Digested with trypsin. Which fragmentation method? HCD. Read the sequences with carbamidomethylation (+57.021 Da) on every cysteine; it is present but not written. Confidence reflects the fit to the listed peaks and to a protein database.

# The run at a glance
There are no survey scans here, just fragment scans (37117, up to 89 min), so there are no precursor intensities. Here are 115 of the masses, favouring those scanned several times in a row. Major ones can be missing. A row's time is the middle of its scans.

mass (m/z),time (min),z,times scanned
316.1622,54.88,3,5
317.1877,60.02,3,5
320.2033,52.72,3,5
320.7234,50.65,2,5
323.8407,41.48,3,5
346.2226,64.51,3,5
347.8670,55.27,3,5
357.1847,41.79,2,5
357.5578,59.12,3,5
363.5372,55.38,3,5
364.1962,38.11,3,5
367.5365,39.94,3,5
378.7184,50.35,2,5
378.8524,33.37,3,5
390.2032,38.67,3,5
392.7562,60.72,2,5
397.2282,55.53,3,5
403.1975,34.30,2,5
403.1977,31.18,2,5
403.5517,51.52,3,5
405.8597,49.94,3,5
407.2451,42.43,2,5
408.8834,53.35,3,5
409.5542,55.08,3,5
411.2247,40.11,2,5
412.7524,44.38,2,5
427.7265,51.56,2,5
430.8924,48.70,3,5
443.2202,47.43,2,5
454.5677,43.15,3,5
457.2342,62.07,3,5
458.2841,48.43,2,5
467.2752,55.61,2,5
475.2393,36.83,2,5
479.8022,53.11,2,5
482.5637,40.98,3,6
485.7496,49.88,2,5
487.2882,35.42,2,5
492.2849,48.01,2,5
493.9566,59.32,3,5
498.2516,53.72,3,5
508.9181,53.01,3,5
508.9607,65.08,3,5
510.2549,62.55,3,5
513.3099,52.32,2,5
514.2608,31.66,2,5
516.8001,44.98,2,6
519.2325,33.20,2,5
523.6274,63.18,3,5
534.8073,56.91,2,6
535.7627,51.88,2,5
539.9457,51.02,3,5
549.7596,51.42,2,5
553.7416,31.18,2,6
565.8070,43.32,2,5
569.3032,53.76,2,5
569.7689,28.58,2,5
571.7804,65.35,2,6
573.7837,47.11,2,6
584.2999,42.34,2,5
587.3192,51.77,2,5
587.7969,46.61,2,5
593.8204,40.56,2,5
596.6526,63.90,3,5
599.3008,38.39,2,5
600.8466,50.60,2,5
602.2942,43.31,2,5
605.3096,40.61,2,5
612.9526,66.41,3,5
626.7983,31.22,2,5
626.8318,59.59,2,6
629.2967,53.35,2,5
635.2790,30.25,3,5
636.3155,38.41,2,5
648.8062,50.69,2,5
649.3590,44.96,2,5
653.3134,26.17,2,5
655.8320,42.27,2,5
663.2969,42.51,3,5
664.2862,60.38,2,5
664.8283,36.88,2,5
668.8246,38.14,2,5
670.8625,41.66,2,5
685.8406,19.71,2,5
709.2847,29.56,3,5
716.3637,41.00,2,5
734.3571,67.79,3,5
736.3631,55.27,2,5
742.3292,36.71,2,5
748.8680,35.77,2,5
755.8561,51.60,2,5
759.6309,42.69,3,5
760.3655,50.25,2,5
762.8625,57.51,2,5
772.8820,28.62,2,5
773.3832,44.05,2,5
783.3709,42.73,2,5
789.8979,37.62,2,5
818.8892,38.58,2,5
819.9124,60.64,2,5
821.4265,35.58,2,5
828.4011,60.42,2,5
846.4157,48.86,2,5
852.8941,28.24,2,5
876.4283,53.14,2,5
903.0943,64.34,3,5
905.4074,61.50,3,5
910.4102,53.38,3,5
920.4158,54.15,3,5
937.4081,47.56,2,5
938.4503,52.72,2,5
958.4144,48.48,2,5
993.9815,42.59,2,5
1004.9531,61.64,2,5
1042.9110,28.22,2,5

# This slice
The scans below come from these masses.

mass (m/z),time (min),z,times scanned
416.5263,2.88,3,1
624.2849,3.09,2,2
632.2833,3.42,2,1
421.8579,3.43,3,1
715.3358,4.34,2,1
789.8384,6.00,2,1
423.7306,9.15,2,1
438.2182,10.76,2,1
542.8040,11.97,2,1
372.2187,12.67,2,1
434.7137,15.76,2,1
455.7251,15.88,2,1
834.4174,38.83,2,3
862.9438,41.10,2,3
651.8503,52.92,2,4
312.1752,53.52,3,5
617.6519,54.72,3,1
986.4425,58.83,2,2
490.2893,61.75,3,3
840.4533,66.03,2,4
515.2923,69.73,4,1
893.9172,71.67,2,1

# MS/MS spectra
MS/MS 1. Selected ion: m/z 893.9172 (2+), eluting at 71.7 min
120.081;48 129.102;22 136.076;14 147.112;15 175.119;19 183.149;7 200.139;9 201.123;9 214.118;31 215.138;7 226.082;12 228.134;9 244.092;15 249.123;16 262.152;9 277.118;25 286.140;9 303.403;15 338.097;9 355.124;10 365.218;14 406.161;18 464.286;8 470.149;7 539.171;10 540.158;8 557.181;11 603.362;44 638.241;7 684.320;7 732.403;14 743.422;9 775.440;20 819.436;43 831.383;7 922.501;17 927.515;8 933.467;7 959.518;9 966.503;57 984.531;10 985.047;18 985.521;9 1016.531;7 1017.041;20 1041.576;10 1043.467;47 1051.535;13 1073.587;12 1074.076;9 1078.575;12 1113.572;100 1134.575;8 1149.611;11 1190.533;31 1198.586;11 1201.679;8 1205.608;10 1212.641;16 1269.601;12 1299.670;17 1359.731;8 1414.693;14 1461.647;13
Ions assigned: 175.119 y1 +R | 603.362 y5 | 732.403 y6 +E | 819.436 y7 +S | 966.503 y8 +F | 1113.572 y9 +F | 1212.641 y10 +V | 1299.670 y11 +S | 1414.693 y12 +D | 244.092 b2 +EN | 226.082 b2-H2O | 355.124 b3-H2O | 470.149 b4-H2O | 557.181 b5-H2O | 120.081 F immonium
Interpretation: ENEDSVFFSEPFAIR, near certain, 99%

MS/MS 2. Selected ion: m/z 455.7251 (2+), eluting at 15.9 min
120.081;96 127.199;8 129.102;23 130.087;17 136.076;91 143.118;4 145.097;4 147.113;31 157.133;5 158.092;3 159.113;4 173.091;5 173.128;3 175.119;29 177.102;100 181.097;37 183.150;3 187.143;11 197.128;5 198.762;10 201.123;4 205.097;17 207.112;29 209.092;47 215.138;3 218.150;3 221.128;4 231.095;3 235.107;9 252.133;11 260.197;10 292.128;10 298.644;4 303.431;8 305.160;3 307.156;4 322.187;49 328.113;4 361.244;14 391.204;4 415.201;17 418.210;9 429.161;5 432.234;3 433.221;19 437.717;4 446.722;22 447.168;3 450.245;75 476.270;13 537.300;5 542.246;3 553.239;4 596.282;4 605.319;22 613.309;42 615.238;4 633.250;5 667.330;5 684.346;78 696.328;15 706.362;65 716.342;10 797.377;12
Ions assigned: 175.119 y1 +R | 322.187 y2 +F | 450.245 y3 +Q | 613.309 y4 +Y | 307.156 y4(2+) | 684.346 y5 +A | 391.204 y6(2+) +P | 158.092 y1-NH3 | 305.160 y2-NH3 | 432.234 y3-H2O | 433.221 y3-NH3 | 596.282 y4-NH3 | 298.644 y4-NH3(2+) | 209.092 b2-H2O | 446.722 p-H2O(2+) | 207.112 internal AY-CO | 235.107 internal AY | 292.128 internal YQ | 120.081 F immonium | 136.076 Y immonium
Interpretation: EPAYQFR, very likely, 90%

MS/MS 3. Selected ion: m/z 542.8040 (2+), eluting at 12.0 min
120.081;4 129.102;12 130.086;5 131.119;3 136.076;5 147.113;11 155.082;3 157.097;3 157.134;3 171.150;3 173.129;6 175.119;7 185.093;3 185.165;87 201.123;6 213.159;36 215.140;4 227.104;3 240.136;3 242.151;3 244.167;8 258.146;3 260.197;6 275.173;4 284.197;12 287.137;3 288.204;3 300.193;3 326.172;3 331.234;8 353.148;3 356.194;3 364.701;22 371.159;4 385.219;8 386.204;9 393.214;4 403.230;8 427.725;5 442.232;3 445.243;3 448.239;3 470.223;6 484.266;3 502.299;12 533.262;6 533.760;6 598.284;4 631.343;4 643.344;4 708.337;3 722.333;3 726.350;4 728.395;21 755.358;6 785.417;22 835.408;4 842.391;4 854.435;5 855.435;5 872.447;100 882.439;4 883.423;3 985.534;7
Ions assigned: 147.113 y1 +K | 275.173 y2 +Q | 403.230 y3 +Q | 502.299 y4 +V | 631.343 y5 +E | 728.395 y6 +P | 364.701 y6(2+) | 785.417 y7 +G | 393.214 y7(2+) | 872.447 y8 +S | 985.534 y9 +L | 213.159 b2 +VL | 300.193 b3 +S | 129.102 y1-H2O | 130.086 y1-NH3 | 258.146 y2-NH3 | 385.219 y3-H2O | 386.204 y3-NH3 | 854.435 y8-H2O | 427.725 y8-H2O(2+) | 484.266 y9-H2O(2+) | 185.165 a2 | 155.082 internal GP | 173.129 internal LS-CO | 201.123 internal LS | 227.104 internal PE | 326.172 internal PEV | 356.194 internal VQQ | 371.159 internal SGPE | 855.435 y8-H2O M+1
Interpretation: VLSGPEVQQK, near certain, 99%

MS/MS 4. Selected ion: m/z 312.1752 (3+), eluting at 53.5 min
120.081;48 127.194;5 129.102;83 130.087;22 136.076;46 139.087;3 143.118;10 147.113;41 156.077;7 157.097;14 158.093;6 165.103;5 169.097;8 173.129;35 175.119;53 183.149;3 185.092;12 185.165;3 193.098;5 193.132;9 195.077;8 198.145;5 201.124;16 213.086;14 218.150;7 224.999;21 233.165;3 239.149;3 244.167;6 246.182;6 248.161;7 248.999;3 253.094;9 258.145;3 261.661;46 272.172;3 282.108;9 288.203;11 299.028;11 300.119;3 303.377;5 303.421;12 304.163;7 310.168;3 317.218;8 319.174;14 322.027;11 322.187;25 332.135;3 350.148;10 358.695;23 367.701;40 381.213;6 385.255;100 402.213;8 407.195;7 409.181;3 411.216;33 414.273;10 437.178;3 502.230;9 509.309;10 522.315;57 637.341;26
Ions assigned: 175.119 y1 +R | 288.203 y2 +L | 385.255 y3 +P | 193.132 y3(2+) | 522.315 y4 +H | 261.661 y4(2+) | 637.341 y5 +D | 319.174 y5(2+) | 367.701 y6(2+) +P | 411.216 y7(2+) +S | 201.124 b2 +IS | 158.093 y1-NH3 | 310.168 y5-H2O(2+) | 358.695 y6-H2O(2+) | 402.213 y7-H2O(2+) | 173.129 a2 | 157.097 internal SP-CO | 185.092 internal SP | 213.086 internal PD | 253.094 internal DH | 282.108 internal SPD-H2O | 300.119 internal SPD | 350.148 internal PDH | 437.178 internal SPDH
Interpretation: ISPDHPLR, near certain, 99%

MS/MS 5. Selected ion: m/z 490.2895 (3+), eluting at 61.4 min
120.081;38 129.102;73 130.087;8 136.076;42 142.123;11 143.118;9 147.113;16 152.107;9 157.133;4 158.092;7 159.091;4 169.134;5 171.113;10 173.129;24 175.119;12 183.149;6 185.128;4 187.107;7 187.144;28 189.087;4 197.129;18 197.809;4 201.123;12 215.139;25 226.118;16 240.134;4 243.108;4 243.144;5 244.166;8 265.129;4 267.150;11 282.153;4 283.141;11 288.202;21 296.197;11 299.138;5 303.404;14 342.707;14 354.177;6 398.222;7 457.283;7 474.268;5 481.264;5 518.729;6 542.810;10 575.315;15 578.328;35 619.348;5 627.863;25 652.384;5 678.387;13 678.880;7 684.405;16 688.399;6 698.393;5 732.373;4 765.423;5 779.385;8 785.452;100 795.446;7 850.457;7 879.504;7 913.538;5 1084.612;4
Ions assigned: 175.119 y1 +R | 288.202 y2 +I | 474.268 y4 +GE | 575.315 y5 +T | 688.399 y6 +I | 785.452 y7 +P | 1084.612 y10 +GNK | 542.810 y10(2+) | 578.328 y11(2+) +A | 627.863 y12(2+) +V | 678.387 y13(2+) +T | 215.139 b2 +LT | 684.405 b7 | 342.707 b7(2+) | 158.092 y1-NH3 | 619.348 y12-NH3(2+) | 197.129 b2-H2O | 296.197 b3-H2O | 187.144 a2 | 143.118 internal VA-CO | 171.113 internal VA | 173.129 internal TV-CO | 201.123 internal TV | 243.108 internal AGN | 243.144 internal NK
Interpretation: LTVAGNKPITGEIR, near certain, 99%

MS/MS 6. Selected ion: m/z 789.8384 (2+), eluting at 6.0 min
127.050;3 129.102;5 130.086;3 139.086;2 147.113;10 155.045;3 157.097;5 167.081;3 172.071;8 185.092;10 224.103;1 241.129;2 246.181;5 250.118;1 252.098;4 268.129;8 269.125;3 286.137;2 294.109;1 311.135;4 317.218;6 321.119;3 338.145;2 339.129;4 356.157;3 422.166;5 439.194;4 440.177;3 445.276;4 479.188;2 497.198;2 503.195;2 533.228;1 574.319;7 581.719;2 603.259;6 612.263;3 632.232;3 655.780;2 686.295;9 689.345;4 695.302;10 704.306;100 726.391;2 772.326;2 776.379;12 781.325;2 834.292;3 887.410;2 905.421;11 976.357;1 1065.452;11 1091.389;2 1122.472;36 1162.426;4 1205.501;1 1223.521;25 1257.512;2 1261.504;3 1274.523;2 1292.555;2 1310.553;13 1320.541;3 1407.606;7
Ions assigned: 147.113 y1 +K | 246.181 y2 +V | 317.218 y3 +A | 445.276 y4 +Q | 574.319 y5 +E | 689.345 y6 +D | 776.379 y7 +S | 905.421 y8 +E | 1065.452 y9 +C | 533.228 y9(2+) | 1122.472 y10 +G | 1223.521 y11 +T | 612.263 y11(2+) | 1310.553 y12 +S | 655.780 y12(2+) | 1407.606 y13 +P | 704.306 y13(2+) | 172.071 b2 +GN | 269.125 b3 +P | 356.157 b4 +S | 129.102 y1-H2O | 130.086 y1-NH3 | 887.410 y8-H2O | 1205.501 y11-H2O | 603.259 y11-H2O(2+) | 695.302 y13-H2O(2+) | 155.045 b2-NH3 | 252.098 b3-NH3 | 338.145 b4-H2O | 339.129 b4-NH3 | 439.194 b5-H2O | 440.177 b5-NH3 | 497.198 b6-NH3 | 241.129 a3 | 781.325 p-NH3(2+) | 157.097 internal PS-CO | 167.081 internal PS-H2O | 185.092 internal PS | 268.129 internal PST-H2O | 286.137 internal PST | 503.195 internal PSTGC | 632.232 internal PSTGCE
Interpretation: GNPSTGCESDEQAVK, near certain, 99%

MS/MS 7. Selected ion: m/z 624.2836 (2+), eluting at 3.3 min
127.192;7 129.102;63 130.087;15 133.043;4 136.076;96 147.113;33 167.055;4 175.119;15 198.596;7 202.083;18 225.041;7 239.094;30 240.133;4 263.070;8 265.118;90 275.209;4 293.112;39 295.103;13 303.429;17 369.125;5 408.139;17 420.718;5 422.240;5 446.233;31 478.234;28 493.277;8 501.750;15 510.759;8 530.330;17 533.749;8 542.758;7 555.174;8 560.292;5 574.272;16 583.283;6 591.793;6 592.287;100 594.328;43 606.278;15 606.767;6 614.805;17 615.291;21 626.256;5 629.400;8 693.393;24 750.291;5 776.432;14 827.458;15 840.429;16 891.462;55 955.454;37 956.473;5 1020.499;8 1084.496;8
Ions assigned: 147.113 y1 +K | 275.209 y2 +K | 422.240 y3 +M[Oxidation] | 493.277 y4 +A | 594.328 y5 +T | 693.393 y6 +V | 840.429 y7 +M[Oxidation] | 420.718 y7(2+) | 955.454 y8 +D | 478.234 y8(2+) | 1084.496 y9 +E | 542.758 y9(2+) | 293.112 b2 +YE | 408.139 b3 +D | 555.174 b4 +M[Oxidation] | 129.102 y1-H2O | 130.087 y1-NH3 | 530.330 y5-CH4SO | 629.400 y6-CH4SO | 776.432 y7-CH4SO | 891.462 y8-CH4SO | 446.233 y8-CH4SO(2+) | 1020.499 y9-CH4SO | 533.749 y9-H2O(2+) | 265.118 a2 | 592.287 p-CH4SO(2+) | 263.070 internal DM[Oxidation] | 136.076 Y immonium
Interpretation: YEDM[Oxidation]VTAM[Oxidation]KK, near certain, 99%

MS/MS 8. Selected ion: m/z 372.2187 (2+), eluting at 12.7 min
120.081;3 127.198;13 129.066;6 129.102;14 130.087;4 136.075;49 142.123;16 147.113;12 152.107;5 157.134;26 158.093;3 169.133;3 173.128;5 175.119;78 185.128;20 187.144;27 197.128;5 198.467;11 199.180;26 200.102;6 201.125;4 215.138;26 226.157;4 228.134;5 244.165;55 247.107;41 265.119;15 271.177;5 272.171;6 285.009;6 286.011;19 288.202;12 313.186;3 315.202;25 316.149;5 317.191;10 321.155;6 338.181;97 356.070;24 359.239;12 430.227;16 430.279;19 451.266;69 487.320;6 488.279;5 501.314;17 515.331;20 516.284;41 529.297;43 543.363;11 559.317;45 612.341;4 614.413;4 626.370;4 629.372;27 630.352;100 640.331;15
Ions assigned: 147.113 y1 +K | 244.165 y2 +P | 315.202 y3 +A | 430.227 y4 +D | 529.297 y5 +V | 630.352 y6 +T | 215.138 b2 +LT | 129.102 y1-H2O | 130.087 y1-NH3 | 226.157 y2-H2O | 612.341 y6-H2O | 197.128 b2-H2O | 187.144 a2 | 316.149 internal TVD
Interpretation: LTVDAPK, near certain, 99%

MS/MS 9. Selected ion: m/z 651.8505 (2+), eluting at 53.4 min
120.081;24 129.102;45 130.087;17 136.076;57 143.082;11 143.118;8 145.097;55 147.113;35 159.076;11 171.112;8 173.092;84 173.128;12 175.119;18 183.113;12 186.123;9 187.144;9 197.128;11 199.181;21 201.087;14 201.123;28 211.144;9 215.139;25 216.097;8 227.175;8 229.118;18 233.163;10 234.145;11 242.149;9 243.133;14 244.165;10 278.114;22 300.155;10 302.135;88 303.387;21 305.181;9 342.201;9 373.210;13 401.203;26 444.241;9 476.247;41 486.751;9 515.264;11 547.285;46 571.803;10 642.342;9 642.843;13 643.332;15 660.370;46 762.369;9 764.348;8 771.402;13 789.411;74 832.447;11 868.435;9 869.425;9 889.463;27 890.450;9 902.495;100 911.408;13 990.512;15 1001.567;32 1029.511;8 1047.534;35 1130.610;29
Ions assigned: 147.113 y1 +K | 832.447 y8 | 889.463 y9 +G | 990.512 y10 +T | 1047.534 y11 +G | 143.082 b2 +AA | 129.102 y1-H2O | 130.087 y1-NH3 | 486.751 y10-H2O(2+) | 515.264 y11-H2O(2+) | 571.803 y12-H2O(2+) | 642.843 p-H2O(2+) | 643.332 p-NH3(2+)
Interpretation: AALGTGGSLEDAIK, very likely, 90%

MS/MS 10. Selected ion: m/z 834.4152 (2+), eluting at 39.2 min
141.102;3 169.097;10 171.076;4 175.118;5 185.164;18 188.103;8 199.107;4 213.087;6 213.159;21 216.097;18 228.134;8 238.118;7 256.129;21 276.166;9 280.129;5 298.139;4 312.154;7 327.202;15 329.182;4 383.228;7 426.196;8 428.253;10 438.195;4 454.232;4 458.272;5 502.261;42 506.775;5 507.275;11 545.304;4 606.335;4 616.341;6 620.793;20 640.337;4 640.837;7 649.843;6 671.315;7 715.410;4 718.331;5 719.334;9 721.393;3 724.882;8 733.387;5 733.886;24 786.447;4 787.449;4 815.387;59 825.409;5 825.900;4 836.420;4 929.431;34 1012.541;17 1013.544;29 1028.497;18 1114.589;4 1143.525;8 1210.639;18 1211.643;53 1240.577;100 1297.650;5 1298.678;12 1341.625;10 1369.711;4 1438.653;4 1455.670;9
Ions assigned: 175.118 y1 +R | 276.166 y2 +T | 502.261 y4 +PE | 718.331 y6 +SE | 815.387 y7 +P | 929.431 y8 +N | 1028.497 y9 +V | 1143.525 y10 +D | 1240.577 y11 +P | 620.793 y11(2+) | 1341.625 y12 +T | 671.315 y12(2+) | 1455.670 y13 +N | 213.159 b2 +VL | 327.202 b3 +N | 428.253 b4 +T | 1438.653 y13-NH3 | 719.334 y13-H2O(2+) | 721.393 b7-H2O | 836.420 b8-NH3 | 185.164 a2 | 825.409 p-H2O(2+) | 825.900 p-NH3(2+) | 188.103 internal NT-CO | 199.107 internal TP | 213.087 internal PD | 216.097 internal NT | 228.134 internal LN | 312.154 internal PDV | 329.182 internal LNT | 426.196 internal PDVN
Interpretation: VLNTPDVNPSEPETR, near certain, 99%

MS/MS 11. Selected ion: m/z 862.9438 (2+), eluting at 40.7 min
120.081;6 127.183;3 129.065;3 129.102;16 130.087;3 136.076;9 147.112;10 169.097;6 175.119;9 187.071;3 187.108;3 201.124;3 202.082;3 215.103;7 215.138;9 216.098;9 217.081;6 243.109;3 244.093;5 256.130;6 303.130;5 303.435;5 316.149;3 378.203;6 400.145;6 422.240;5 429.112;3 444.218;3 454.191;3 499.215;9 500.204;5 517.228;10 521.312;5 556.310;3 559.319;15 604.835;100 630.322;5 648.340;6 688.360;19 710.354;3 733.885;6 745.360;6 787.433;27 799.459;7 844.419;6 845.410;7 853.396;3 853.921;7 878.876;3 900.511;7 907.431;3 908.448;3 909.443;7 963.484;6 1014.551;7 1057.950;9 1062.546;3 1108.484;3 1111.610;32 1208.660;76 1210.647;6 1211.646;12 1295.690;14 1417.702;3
Ions assigned: 147.112 y1 +K | 559.319 y6 | 688.360 y7 +E | 787.433 y8 +V | 900.511 y9 +I | 1014.551 y10 +N | 1111.610 y11 +P | 556.310 y11(2+) | 1208.660 y12 +P | 604.835 y12(2+) | 1295.690 y13 +S | 215.103 b2 +VD | 316.149 b3 +T | 517.228 b5 +NS | 129.102 y1-H2O | 130.087 y1-NH3 | 499.215 b5-H2O | 500.204 b5-NH3 | 187.108 a2 | 129.065 internal GA | 187.071 internal EG | 202.082 internal NS | 216.098 internal TN | 217.081 internal DT | 244.093 internal EGG | 303.130 internal TNS | 422.240 internal PPNI
Interpretation: VDTNSPPNIVEGGAQVK, near certain, 99%

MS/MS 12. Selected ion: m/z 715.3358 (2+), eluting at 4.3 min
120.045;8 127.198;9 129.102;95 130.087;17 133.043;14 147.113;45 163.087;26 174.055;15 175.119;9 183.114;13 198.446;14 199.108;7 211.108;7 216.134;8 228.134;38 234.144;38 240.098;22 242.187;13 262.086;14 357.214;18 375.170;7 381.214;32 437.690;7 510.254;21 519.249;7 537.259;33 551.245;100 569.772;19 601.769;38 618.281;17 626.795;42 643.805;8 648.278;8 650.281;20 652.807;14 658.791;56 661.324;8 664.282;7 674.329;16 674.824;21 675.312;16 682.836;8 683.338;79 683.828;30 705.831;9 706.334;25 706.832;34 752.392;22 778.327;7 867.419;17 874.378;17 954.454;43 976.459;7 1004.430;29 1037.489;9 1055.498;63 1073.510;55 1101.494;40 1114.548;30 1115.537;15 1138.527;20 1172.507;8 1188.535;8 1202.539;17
Ions assigned: 147.113 y1 +K | 234.144 y2 +S | 381.214 y3 +F | 510.254 y4 +E | 752.392 y6 +NK | 867.419 y7 +D | 954.454 y8 +S | 1055.498 y9 +T | 1202.539 y10 +M[Oxidation] | 601.769 y10(2+) | 658.791 y11(2+) +N | 228.134 b2 +IN | 375.170 b3 +M[Oxidation] | 129.102 y1-H2O | 130.087 y1-NH3 | 216.134 y2-H2O | 1037.489 y9-H2O | 519.249 y9-H2O(2+) | 569.772 y10-CH4SO(2+) | 626.795 y11-CH4SO(2+) | 650.281 y11-NH3(2+) | 211.108 b2-NH3 | 683.338 p-CH4SO(2+) | 706.334 p-H2O(2+) | 706.832 p-H2O(2+) M+1
Interpretation: INM[Oxidation]TSDNKEFSK, near certain, 99%

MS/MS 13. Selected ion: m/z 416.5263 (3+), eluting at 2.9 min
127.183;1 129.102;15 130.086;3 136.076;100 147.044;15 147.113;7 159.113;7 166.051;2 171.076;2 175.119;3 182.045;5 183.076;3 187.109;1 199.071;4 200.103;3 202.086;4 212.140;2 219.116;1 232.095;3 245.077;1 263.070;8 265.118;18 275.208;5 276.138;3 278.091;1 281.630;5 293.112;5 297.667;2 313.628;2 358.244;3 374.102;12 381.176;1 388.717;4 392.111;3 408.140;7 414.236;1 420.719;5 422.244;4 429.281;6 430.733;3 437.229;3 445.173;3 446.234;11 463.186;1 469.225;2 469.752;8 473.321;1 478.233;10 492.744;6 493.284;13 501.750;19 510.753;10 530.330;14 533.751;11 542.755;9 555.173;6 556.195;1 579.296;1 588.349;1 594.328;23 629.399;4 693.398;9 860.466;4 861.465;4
Same neutral mass as scan 7, at another charge and at about the same time. Recurring here: scan 7's y2, y3, y4, y5, y6, y7(2+), y8(2+) and y9(2+).
Ions assigned: 147.113 y1 +K | 275.208 y2 +K | 422.244 y3 +M[Oxidation] | 493.284 y4 +A | 594.328 y5 +T | 297.667 y5(2+) | 693.398 y6 +V | 420.719 y7(2+) +M[Oxidation] | 478.233 y8(2+) +D | 542.755 y9(2+) +E | 293.112 b2 +YE | 408.140 b3 +D | 555.173 b4 +M[Oxidation] | 129.102 y1-H2O | 130.086 y1-NH3 | 358.244 y3-CH4SO | 429.281 y4-CH4SO | 530.330 y5-CH4SO | 629.399 y6-CH4SO | 388.717 y7-CH4SO(2+) | 446.234 y8-CH4SO(2+) | 469.225 y8-H2O(2+) | 510.753 y9-CH4SO(2+) | 533.751 y9-H2O(2+) | 265.118 a2 | 245.077 internal ED | 263.070 internal DM[Oxidation] | 276.138 internal M[Oxidation]K | 374.102 internal EDM[Oxidation]-H2O | 392.111 internal EDM[Oxidation] | 463.186 internal DM[Oxidation]VT | 136.076 Y immonium
Interpretation: YEDM[Oxidation]VTAM[Oxidation]KK, near certain, 99%

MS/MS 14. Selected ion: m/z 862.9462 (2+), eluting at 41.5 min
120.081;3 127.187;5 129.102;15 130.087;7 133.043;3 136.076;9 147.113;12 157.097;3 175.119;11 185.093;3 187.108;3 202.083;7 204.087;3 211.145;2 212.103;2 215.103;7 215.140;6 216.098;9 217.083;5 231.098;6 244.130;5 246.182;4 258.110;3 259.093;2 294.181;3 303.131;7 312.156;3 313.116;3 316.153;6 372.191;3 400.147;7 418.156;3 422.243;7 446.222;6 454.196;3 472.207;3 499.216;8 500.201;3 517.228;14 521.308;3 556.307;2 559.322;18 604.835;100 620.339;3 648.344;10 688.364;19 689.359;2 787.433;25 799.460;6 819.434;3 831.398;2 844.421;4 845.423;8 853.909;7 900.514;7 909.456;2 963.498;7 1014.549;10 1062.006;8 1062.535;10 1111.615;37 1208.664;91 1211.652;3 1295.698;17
Same precursor as scan 11. Recurring here: that scan's y8, y9, y10, y11, y11(2+), y12, y12(2+) and y13.
Ions assigned: 147.113 y1 +K | 246.182 y2 +V | 559.322 y6 | 688.364 y7 +E | 787.433 y8 +V | 900.514 y9 +I | 1014.549 y10 +N | 1111.615 y11 +P | 556.307 y11(2+) | 1208.664 y12 +P | 604.835 y12(2+) | 1295.698 y13 +S | 215.103 b2 +VD | 316.153 b3 +T | 517.228 b5 +NS | 129.102 y1-H2O | 130.087 y1-NH3 | 499.216 b5-H2O | 500.201 b5-NH3 | 187.108 a2 | 157.097 internal SP-CO | 185.093 internal SP | 202.083 internal NS | 212.103 internal PN | 216.098 internal TN | 217.083 internal DT | 303.131 internal TNS | 418.156 internal DTNS | 422.243 internal PPNI | 521.308 internal PPNIV
Interpretation: VDTNSPPNIVEGGAQVK, near certain, 99%

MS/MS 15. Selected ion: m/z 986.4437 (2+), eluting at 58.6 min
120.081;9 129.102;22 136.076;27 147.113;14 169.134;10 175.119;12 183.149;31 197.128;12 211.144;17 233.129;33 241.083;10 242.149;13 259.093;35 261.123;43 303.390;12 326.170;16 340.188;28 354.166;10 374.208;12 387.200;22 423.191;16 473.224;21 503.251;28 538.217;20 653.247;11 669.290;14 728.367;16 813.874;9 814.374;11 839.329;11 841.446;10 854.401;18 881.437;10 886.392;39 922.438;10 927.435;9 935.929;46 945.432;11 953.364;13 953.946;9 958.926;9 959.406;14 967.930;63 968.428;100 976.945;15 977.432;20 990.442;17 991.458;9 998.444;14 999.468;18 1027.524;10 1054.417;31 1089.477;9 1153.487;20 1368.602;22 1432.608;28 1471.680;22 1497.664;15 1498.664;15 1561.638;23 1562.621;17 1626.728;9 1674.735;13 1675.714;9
Ions assigned: 175.119 y1 +R | 387.200 y3 +PD | 728.367 y6 +NNL | 841.446 y7 +L | 1027.524 y8 +W | 1626.728 y13 | 813.874 y13(2+) | 976.945 p-H2O(2+) | 977.432 p-NH3(2+) | 814.374 y13(2+) M+1
Interpretation: ENTPEEDEWLNNLPDR selected as M+1, likely, 75%; or something unlisted, long shot, 25%

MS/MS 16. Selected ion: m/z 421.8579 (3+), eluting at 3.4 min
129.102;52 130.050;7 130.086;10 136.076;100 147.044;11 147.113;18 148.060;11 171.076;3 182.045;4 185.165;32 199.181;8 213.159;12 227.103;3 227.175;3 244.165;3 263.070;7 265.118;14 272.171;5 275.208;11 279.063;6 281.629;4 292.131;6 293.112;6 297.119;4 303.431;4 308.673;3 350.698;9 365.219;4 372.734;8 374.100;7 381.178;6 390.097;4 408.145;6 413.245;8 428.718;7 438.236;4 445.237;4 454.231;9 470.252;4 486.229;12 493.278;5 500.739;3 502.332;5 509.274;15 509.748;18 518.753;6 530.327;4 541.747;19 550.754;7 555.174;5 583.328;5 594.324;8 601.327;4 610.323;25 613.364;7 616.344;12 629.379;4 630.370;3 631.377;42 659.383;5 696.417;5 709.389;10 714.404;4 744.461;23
Relative to scan 13, this peptide measures about 15.99 Da heavier. Recurring here: scan 13's b2, b3, b4, y1 and y2. Shifted by that mass, divided by the ion's charge: scan 13's y3 to 438.236, y4 to 509.274, y5 to 610.323, y6 to 709.389, y7(2+) to 428.718.
Ions assigned: 147.113 y1 +K | 275.208 y2 +K | 438.236 y3 +M[Dioxidation] | 509.274 y4 +A | 610.323 y5 +T | 709.389 y6 +V | 428.718 y7(2+) +M[Oxidation] | 486.229 y8(2+) +D | 550.754 y9(2+) +E | 293.112 b2 +YE | 408.145 b3 +D | 555.174 b4 +M[Oxidation] | 129.102 y1-H2O | 130.086 y1-NH3 | 454.231 y8-CH4SO(2+) | 518.753 y9-CH4SO(2+) | 541.747 y9-H2O(2+) | 265.118 a2 | 136.076 Y immonium
Interpretation: YEDM[Oxidation]VTAM[Dioxidation]KK, very likely, 90%

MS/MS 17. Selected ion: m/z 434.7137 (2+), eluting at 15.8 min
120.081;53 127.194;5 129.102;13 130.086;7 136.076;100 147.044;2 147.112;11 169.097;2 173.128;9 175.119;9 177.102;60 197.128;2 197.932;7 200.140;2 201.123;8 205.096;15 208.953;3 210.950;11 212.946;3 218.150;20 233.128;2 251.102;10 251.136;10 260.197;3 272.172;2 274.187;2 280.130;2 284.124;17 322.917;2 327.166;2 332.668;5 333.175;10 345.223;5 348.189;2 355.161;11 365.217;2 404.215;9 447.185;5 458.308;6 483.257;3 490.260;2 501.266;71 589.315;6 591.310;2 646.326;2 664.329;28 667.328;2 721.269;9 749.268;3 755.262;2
Ions assigned: 147.112 y1 +K | 218.150 y2 +A | 333.175 y3 +D | 404.215 y4 +A | 501.266 y5 +P | 251.136 y5(2+) | 664.329 y6 +Y | 332.668 y6(2+) | 205.096 b2 +GF | 129.102 y1-H2O | 130.086 y1-NH3 | 200.140 y2-H2O | 201.123 y2-NH3 | 483.257 y5-H2O | 177.102 a2 | 169.097 internal PA | 284.124 internal PAD | 355.161 internal PADA | 447.185 internal YPAD | 120.081 F immonium | 136.076 Y immonium
Interpretation: GFYPADAK, near certain, 99%

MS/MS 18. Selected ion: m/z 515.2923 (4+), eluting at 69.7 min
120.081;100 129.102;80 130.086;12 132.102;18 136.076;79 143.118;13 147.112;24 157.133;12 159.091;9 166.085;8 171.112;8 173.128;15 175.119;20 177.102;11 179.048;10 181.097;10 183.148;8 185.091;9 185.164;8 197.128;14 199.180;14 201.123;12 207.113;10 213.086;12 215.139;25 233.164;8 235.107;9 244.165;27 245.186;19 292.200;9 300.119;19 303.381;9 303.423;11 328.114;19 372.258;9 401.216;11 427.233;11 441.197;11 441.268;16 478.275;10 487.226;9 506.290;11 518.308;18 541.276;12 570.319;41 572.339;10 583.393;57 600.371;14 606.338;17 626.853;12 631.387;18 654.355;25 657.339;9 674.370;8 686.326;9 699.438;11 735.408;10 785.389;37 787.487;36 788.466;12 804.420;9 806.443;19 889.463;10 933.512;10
Ions assigned: 147.112 y1 +K | 244.165 y2 +P | 372.258 y3 +K | 600.371 y5 +EV | 699.438 y6 +V | 570.319 y10(2+) | 626.853 y11(2+) +L | 572.339 b6 | 735.408 b7 +Y | 806.443 b8 +A | 129.102 y1-H2O | 130.086 y1-NH3 | 328.114 internal PDD | 441.197 internal LPDD | 441.268 internal LVEV | 136.076 Y immonium
Interpretation: KIGATTYALPDDLVEVKPK, near certain, 99%

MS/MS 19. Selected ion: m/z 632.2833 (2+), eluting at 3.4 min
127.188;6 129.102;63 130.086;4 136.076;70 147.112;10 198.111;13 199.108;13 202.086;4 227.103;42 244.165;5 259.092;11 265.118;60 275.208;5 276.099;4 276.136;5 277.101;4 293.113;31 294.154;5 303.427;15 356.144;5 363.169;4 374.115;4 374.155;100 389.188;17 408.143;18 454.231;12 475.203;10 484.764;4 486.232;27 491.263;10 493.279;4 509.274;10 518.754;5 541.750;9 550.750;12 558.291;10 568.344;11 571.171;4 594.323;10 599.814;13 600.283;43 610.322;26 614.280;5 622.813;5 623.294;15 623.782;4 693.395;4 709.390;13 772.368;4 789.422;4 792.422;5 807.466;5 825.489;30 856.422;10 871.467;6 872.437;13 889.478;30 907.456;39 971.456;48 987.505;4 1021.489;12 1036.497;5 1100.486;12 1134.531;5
The same neutral mass as scan 16, in a different charge state and at about the same time. Shared peaks include that scan's b3, y1, y2, y4, y5, y6, y8(2+) and y9(2+).
Ions assigned: 147.112 y1 +K | 275.208 y2 +K | 509.274 y4 +AM[Dioxidation] | 610.322 y5 +T | 709.390 y6 +V | 856.422 y7 +M[Oxidation] | 971.456 y8 +D | 486.232 y8(2+) | 1100.486 y9 +E | 550.750 y9(2+) | 293.113 b2 +YE | 408.143 b3 +D | 129.102 y1-H2O | 130.086 y1-NH3 | 491.263 y4-H2O | 792.422 y7-CH4SO | 907.456 y8-CH4SO | 454.231 y8-CH4SO(2+) | 1036.497 y9-CH4SO | 518.754 y9-CH4SO(2+) | 541.750 y9-H2O(2+) | 265.118 a2 | 600.283 p-CH4SO(2+) | 363.169 internal AM[Dioxidation]K | 136.076 Y immonium
Interpretation: YEDM[Oxidation]VTAM[Dioxidation]KK, very likely, 90%

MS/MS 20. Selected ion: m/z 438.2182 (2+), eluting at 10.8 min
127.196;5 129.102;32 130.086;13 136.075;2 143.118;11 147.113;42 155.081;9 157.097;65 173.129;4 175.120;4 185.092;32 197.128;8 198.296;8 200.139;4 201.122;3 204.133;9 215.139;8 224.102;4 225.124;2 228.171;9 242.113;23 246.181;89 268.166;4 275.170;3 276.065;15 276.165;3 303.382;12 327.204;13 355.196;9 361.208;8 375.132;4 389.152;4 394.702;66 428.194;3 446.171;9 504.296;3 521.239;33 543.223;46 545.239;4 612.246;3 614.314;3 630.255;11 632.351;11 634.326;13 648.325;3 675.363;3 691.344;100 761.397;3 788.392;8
Ions assigned: 147.113 y1 +K | 246.181 y2 +V | 361.208 y3 +D | 521.239 y4 +C | 634.326 y5 +I | 691.344 y6 +G | 788.392 y7 +P | 394.702 y7(2+) | 185.092 b2 +SP | 242.113 b3 +G | 355.196 b4 +I | 630.255 b6 +CD | 129.102 y1-H2O | 130.086 y1-NH3 | 228.171 y2-H2O | 224.102 b3-H2O | 612.246 b6-H2O | 157.097 a2 | 327.204 a4 | 155.081 internal PG | 268.166 internal PGI | 276.065 internal CD | 375.132 internal CDV | 389.152 internal ICD | 428.194 internal PGIC | 446.171 internal GICD | 543.223 internal PGICD
Interpretation: SPGICDVK, near certain, 99%

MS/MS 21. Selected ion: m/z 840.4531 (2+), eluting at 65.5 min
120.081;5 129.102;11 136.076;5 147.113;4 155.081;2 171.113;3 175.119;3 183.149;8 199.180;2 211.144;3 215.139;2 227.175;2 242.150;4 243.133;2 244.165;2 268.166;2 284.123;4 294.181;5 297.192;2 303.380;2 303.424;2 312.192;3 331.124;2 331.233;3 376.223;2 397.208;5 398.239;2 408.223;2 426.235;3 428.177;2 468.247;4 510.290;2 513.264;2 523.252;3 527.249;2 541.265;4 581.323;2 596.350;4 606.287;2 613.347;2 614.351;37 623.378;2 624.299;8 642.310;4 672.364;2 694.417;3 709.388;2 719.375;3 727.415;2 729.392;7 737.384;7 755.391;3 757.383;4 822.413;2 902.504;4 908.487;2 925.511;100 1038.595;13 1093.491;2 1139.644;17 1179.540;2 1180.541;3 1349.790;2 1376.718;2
Ions assigned: 175.119 y1 +R | 672.364 y6 | 729.392 y7 +G | 925.511 y9 +PV | 1038.595 y10 +I | 1139.644 y11 +T | 1349.790 y13 +PI | 331.124 b4 | 428.177 b5 +P | 541.265 b6 +I | 642.310 b7 +T | 755.391 b8 +I | 908.487 y9-NH3 | 523.252 b6-H2O | 624.299 b7-H2O | 737.384 b8-H2O | 513.264 a6 | 155.081 internal GP | 171.113 internal LG | 183.149 internal PI-CO | 211.144 internal PI | 215.139 internal IT | 268.166 internal GPI | 284.123 internal GPE | 294.181 internal PIT-H2O | 312.192 internal PIT
Interpretation: DTGGPITIPVGPETLGR, near certain, 99%

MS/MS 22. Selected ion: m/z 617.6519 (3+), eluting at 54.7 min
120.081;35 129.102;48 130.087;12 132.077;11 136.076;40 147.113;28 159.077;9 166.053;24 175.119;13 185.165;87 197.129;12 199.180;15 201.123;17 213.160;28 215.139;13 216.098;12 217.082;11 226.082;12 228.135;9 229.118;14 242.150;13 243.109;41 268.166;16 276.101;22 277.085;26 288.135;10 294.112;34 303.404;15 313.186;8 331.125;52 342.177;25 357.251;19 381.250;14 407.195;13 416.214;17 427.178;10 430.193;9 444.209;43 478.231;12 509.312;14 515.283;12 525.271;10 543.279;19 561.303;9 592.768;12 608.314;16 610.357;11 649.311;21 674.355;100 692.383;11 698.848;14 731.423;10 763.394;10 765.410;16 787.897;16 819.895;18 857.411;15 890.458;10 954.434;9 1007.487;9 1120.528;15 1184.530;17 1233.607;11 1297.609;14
Ions assigned: 147.113 y1 +K | 692.383 y6 | 954.434 y8 +M[Oxidation]D | 1184.530 y10 +TE | 592.768 y10(2+) | 1297.609 y11 +L | 649.311 y11(2+) | 698.848 y12(2+) +V | 819.895 y14(2+) +NQ | 213.160 b2 +VI | 129.102 y1-H2O | 130.087 y1-NH3 | 357.251 y3-NH3 | 1120.528 y10-CH4SO | 787.897 y14-CH4SO(2+) | 185.165 a2 | 342.177 internal NQV
Interpretation: VINQVLTEM[Oxidation]DGM[Oxidation]NVKK, very likely, 90%

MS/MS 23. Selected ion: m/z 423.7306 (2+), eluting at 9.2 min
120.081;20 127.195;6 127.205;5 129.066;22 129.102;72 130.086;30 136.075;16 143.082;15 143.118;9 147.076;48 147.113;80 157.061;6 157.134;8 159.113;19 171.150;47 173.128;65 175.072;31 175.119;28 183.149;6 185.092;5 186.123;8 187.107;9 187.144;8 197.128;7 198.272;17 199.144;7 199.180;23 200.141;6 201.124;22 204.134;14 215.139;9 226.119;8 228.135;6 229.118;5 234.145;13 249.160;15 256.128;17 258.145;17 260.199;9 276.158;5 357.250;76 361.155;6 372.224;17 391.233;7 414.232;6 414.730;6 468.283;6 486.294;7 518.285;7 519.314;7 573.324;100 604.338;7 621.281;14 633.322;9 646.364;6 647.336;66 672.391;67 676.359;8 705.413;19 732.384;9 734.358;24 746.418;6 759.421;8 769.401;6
Ions assigned: 147.113 y1 +K | 260.199 y2 +L | 357.250 y3 +P | 486.294 y4 +E | 573.324 y5 +S | 672.391 y6 +V | 759.421 y7 +S | 175.072 b2 +SS | 129.102 y1-H2O | 130.086 y1-NH3 | 468.283 y4-H2O | 157.061 b2-H2O | 256.128 b3-H2O | 147.076 a2 | 414.730 p-H2O(2+)
Interpretation: SSVSEPLK, near certain, 99%

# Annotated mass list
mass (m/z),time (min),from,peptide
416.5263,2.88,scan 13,YEDM[Oxidation]VTAM[Oxidation]KK
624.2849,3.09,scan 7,YEDM[Oxidation]VTAM[Oxidation]KK
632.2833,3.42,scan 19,YEDM[Oxidation]VTAM[Dioxidation]KK
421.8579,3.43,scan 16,YEDM[Oxidation]VTAM[Dioxidation]KK
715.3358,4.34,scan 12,INM[Oxidation]TSDNKEFSK
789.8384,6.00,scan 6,GNPSTGCESDEQAVK
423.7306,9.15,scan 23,SSVSEPLK
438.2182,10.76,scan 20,SPGICDVK
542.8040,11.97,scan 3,VLSGPEVQQK
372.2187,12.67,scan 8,LTVDAPK
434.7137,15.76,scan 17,GFYPADAK
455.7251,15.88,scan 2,EPAYQFR
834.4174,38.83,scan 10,VLNTPDVNPSEPETR
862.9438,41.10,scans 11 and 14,VDTNSPPNIVEGGAQVK
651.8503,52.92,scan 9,AALGTGGSLEDAIK
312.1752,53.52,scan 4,ISPDHPLR
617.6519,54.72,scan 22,VINQVLTEM[Oxidation]DGM[Oxidation]NVKK
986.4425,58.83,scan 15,ENTPEEDEWLNNLPDR selected as M+1 (uncertain)
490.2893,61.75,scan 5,LTVAGNKPITGEIR
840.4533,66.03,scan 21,DTGGPITIPVGPETLGR
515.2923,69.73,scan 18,KIGATTYALPDDLVEVKPK
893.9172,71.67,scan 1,ENEDSVFFSEPFAIR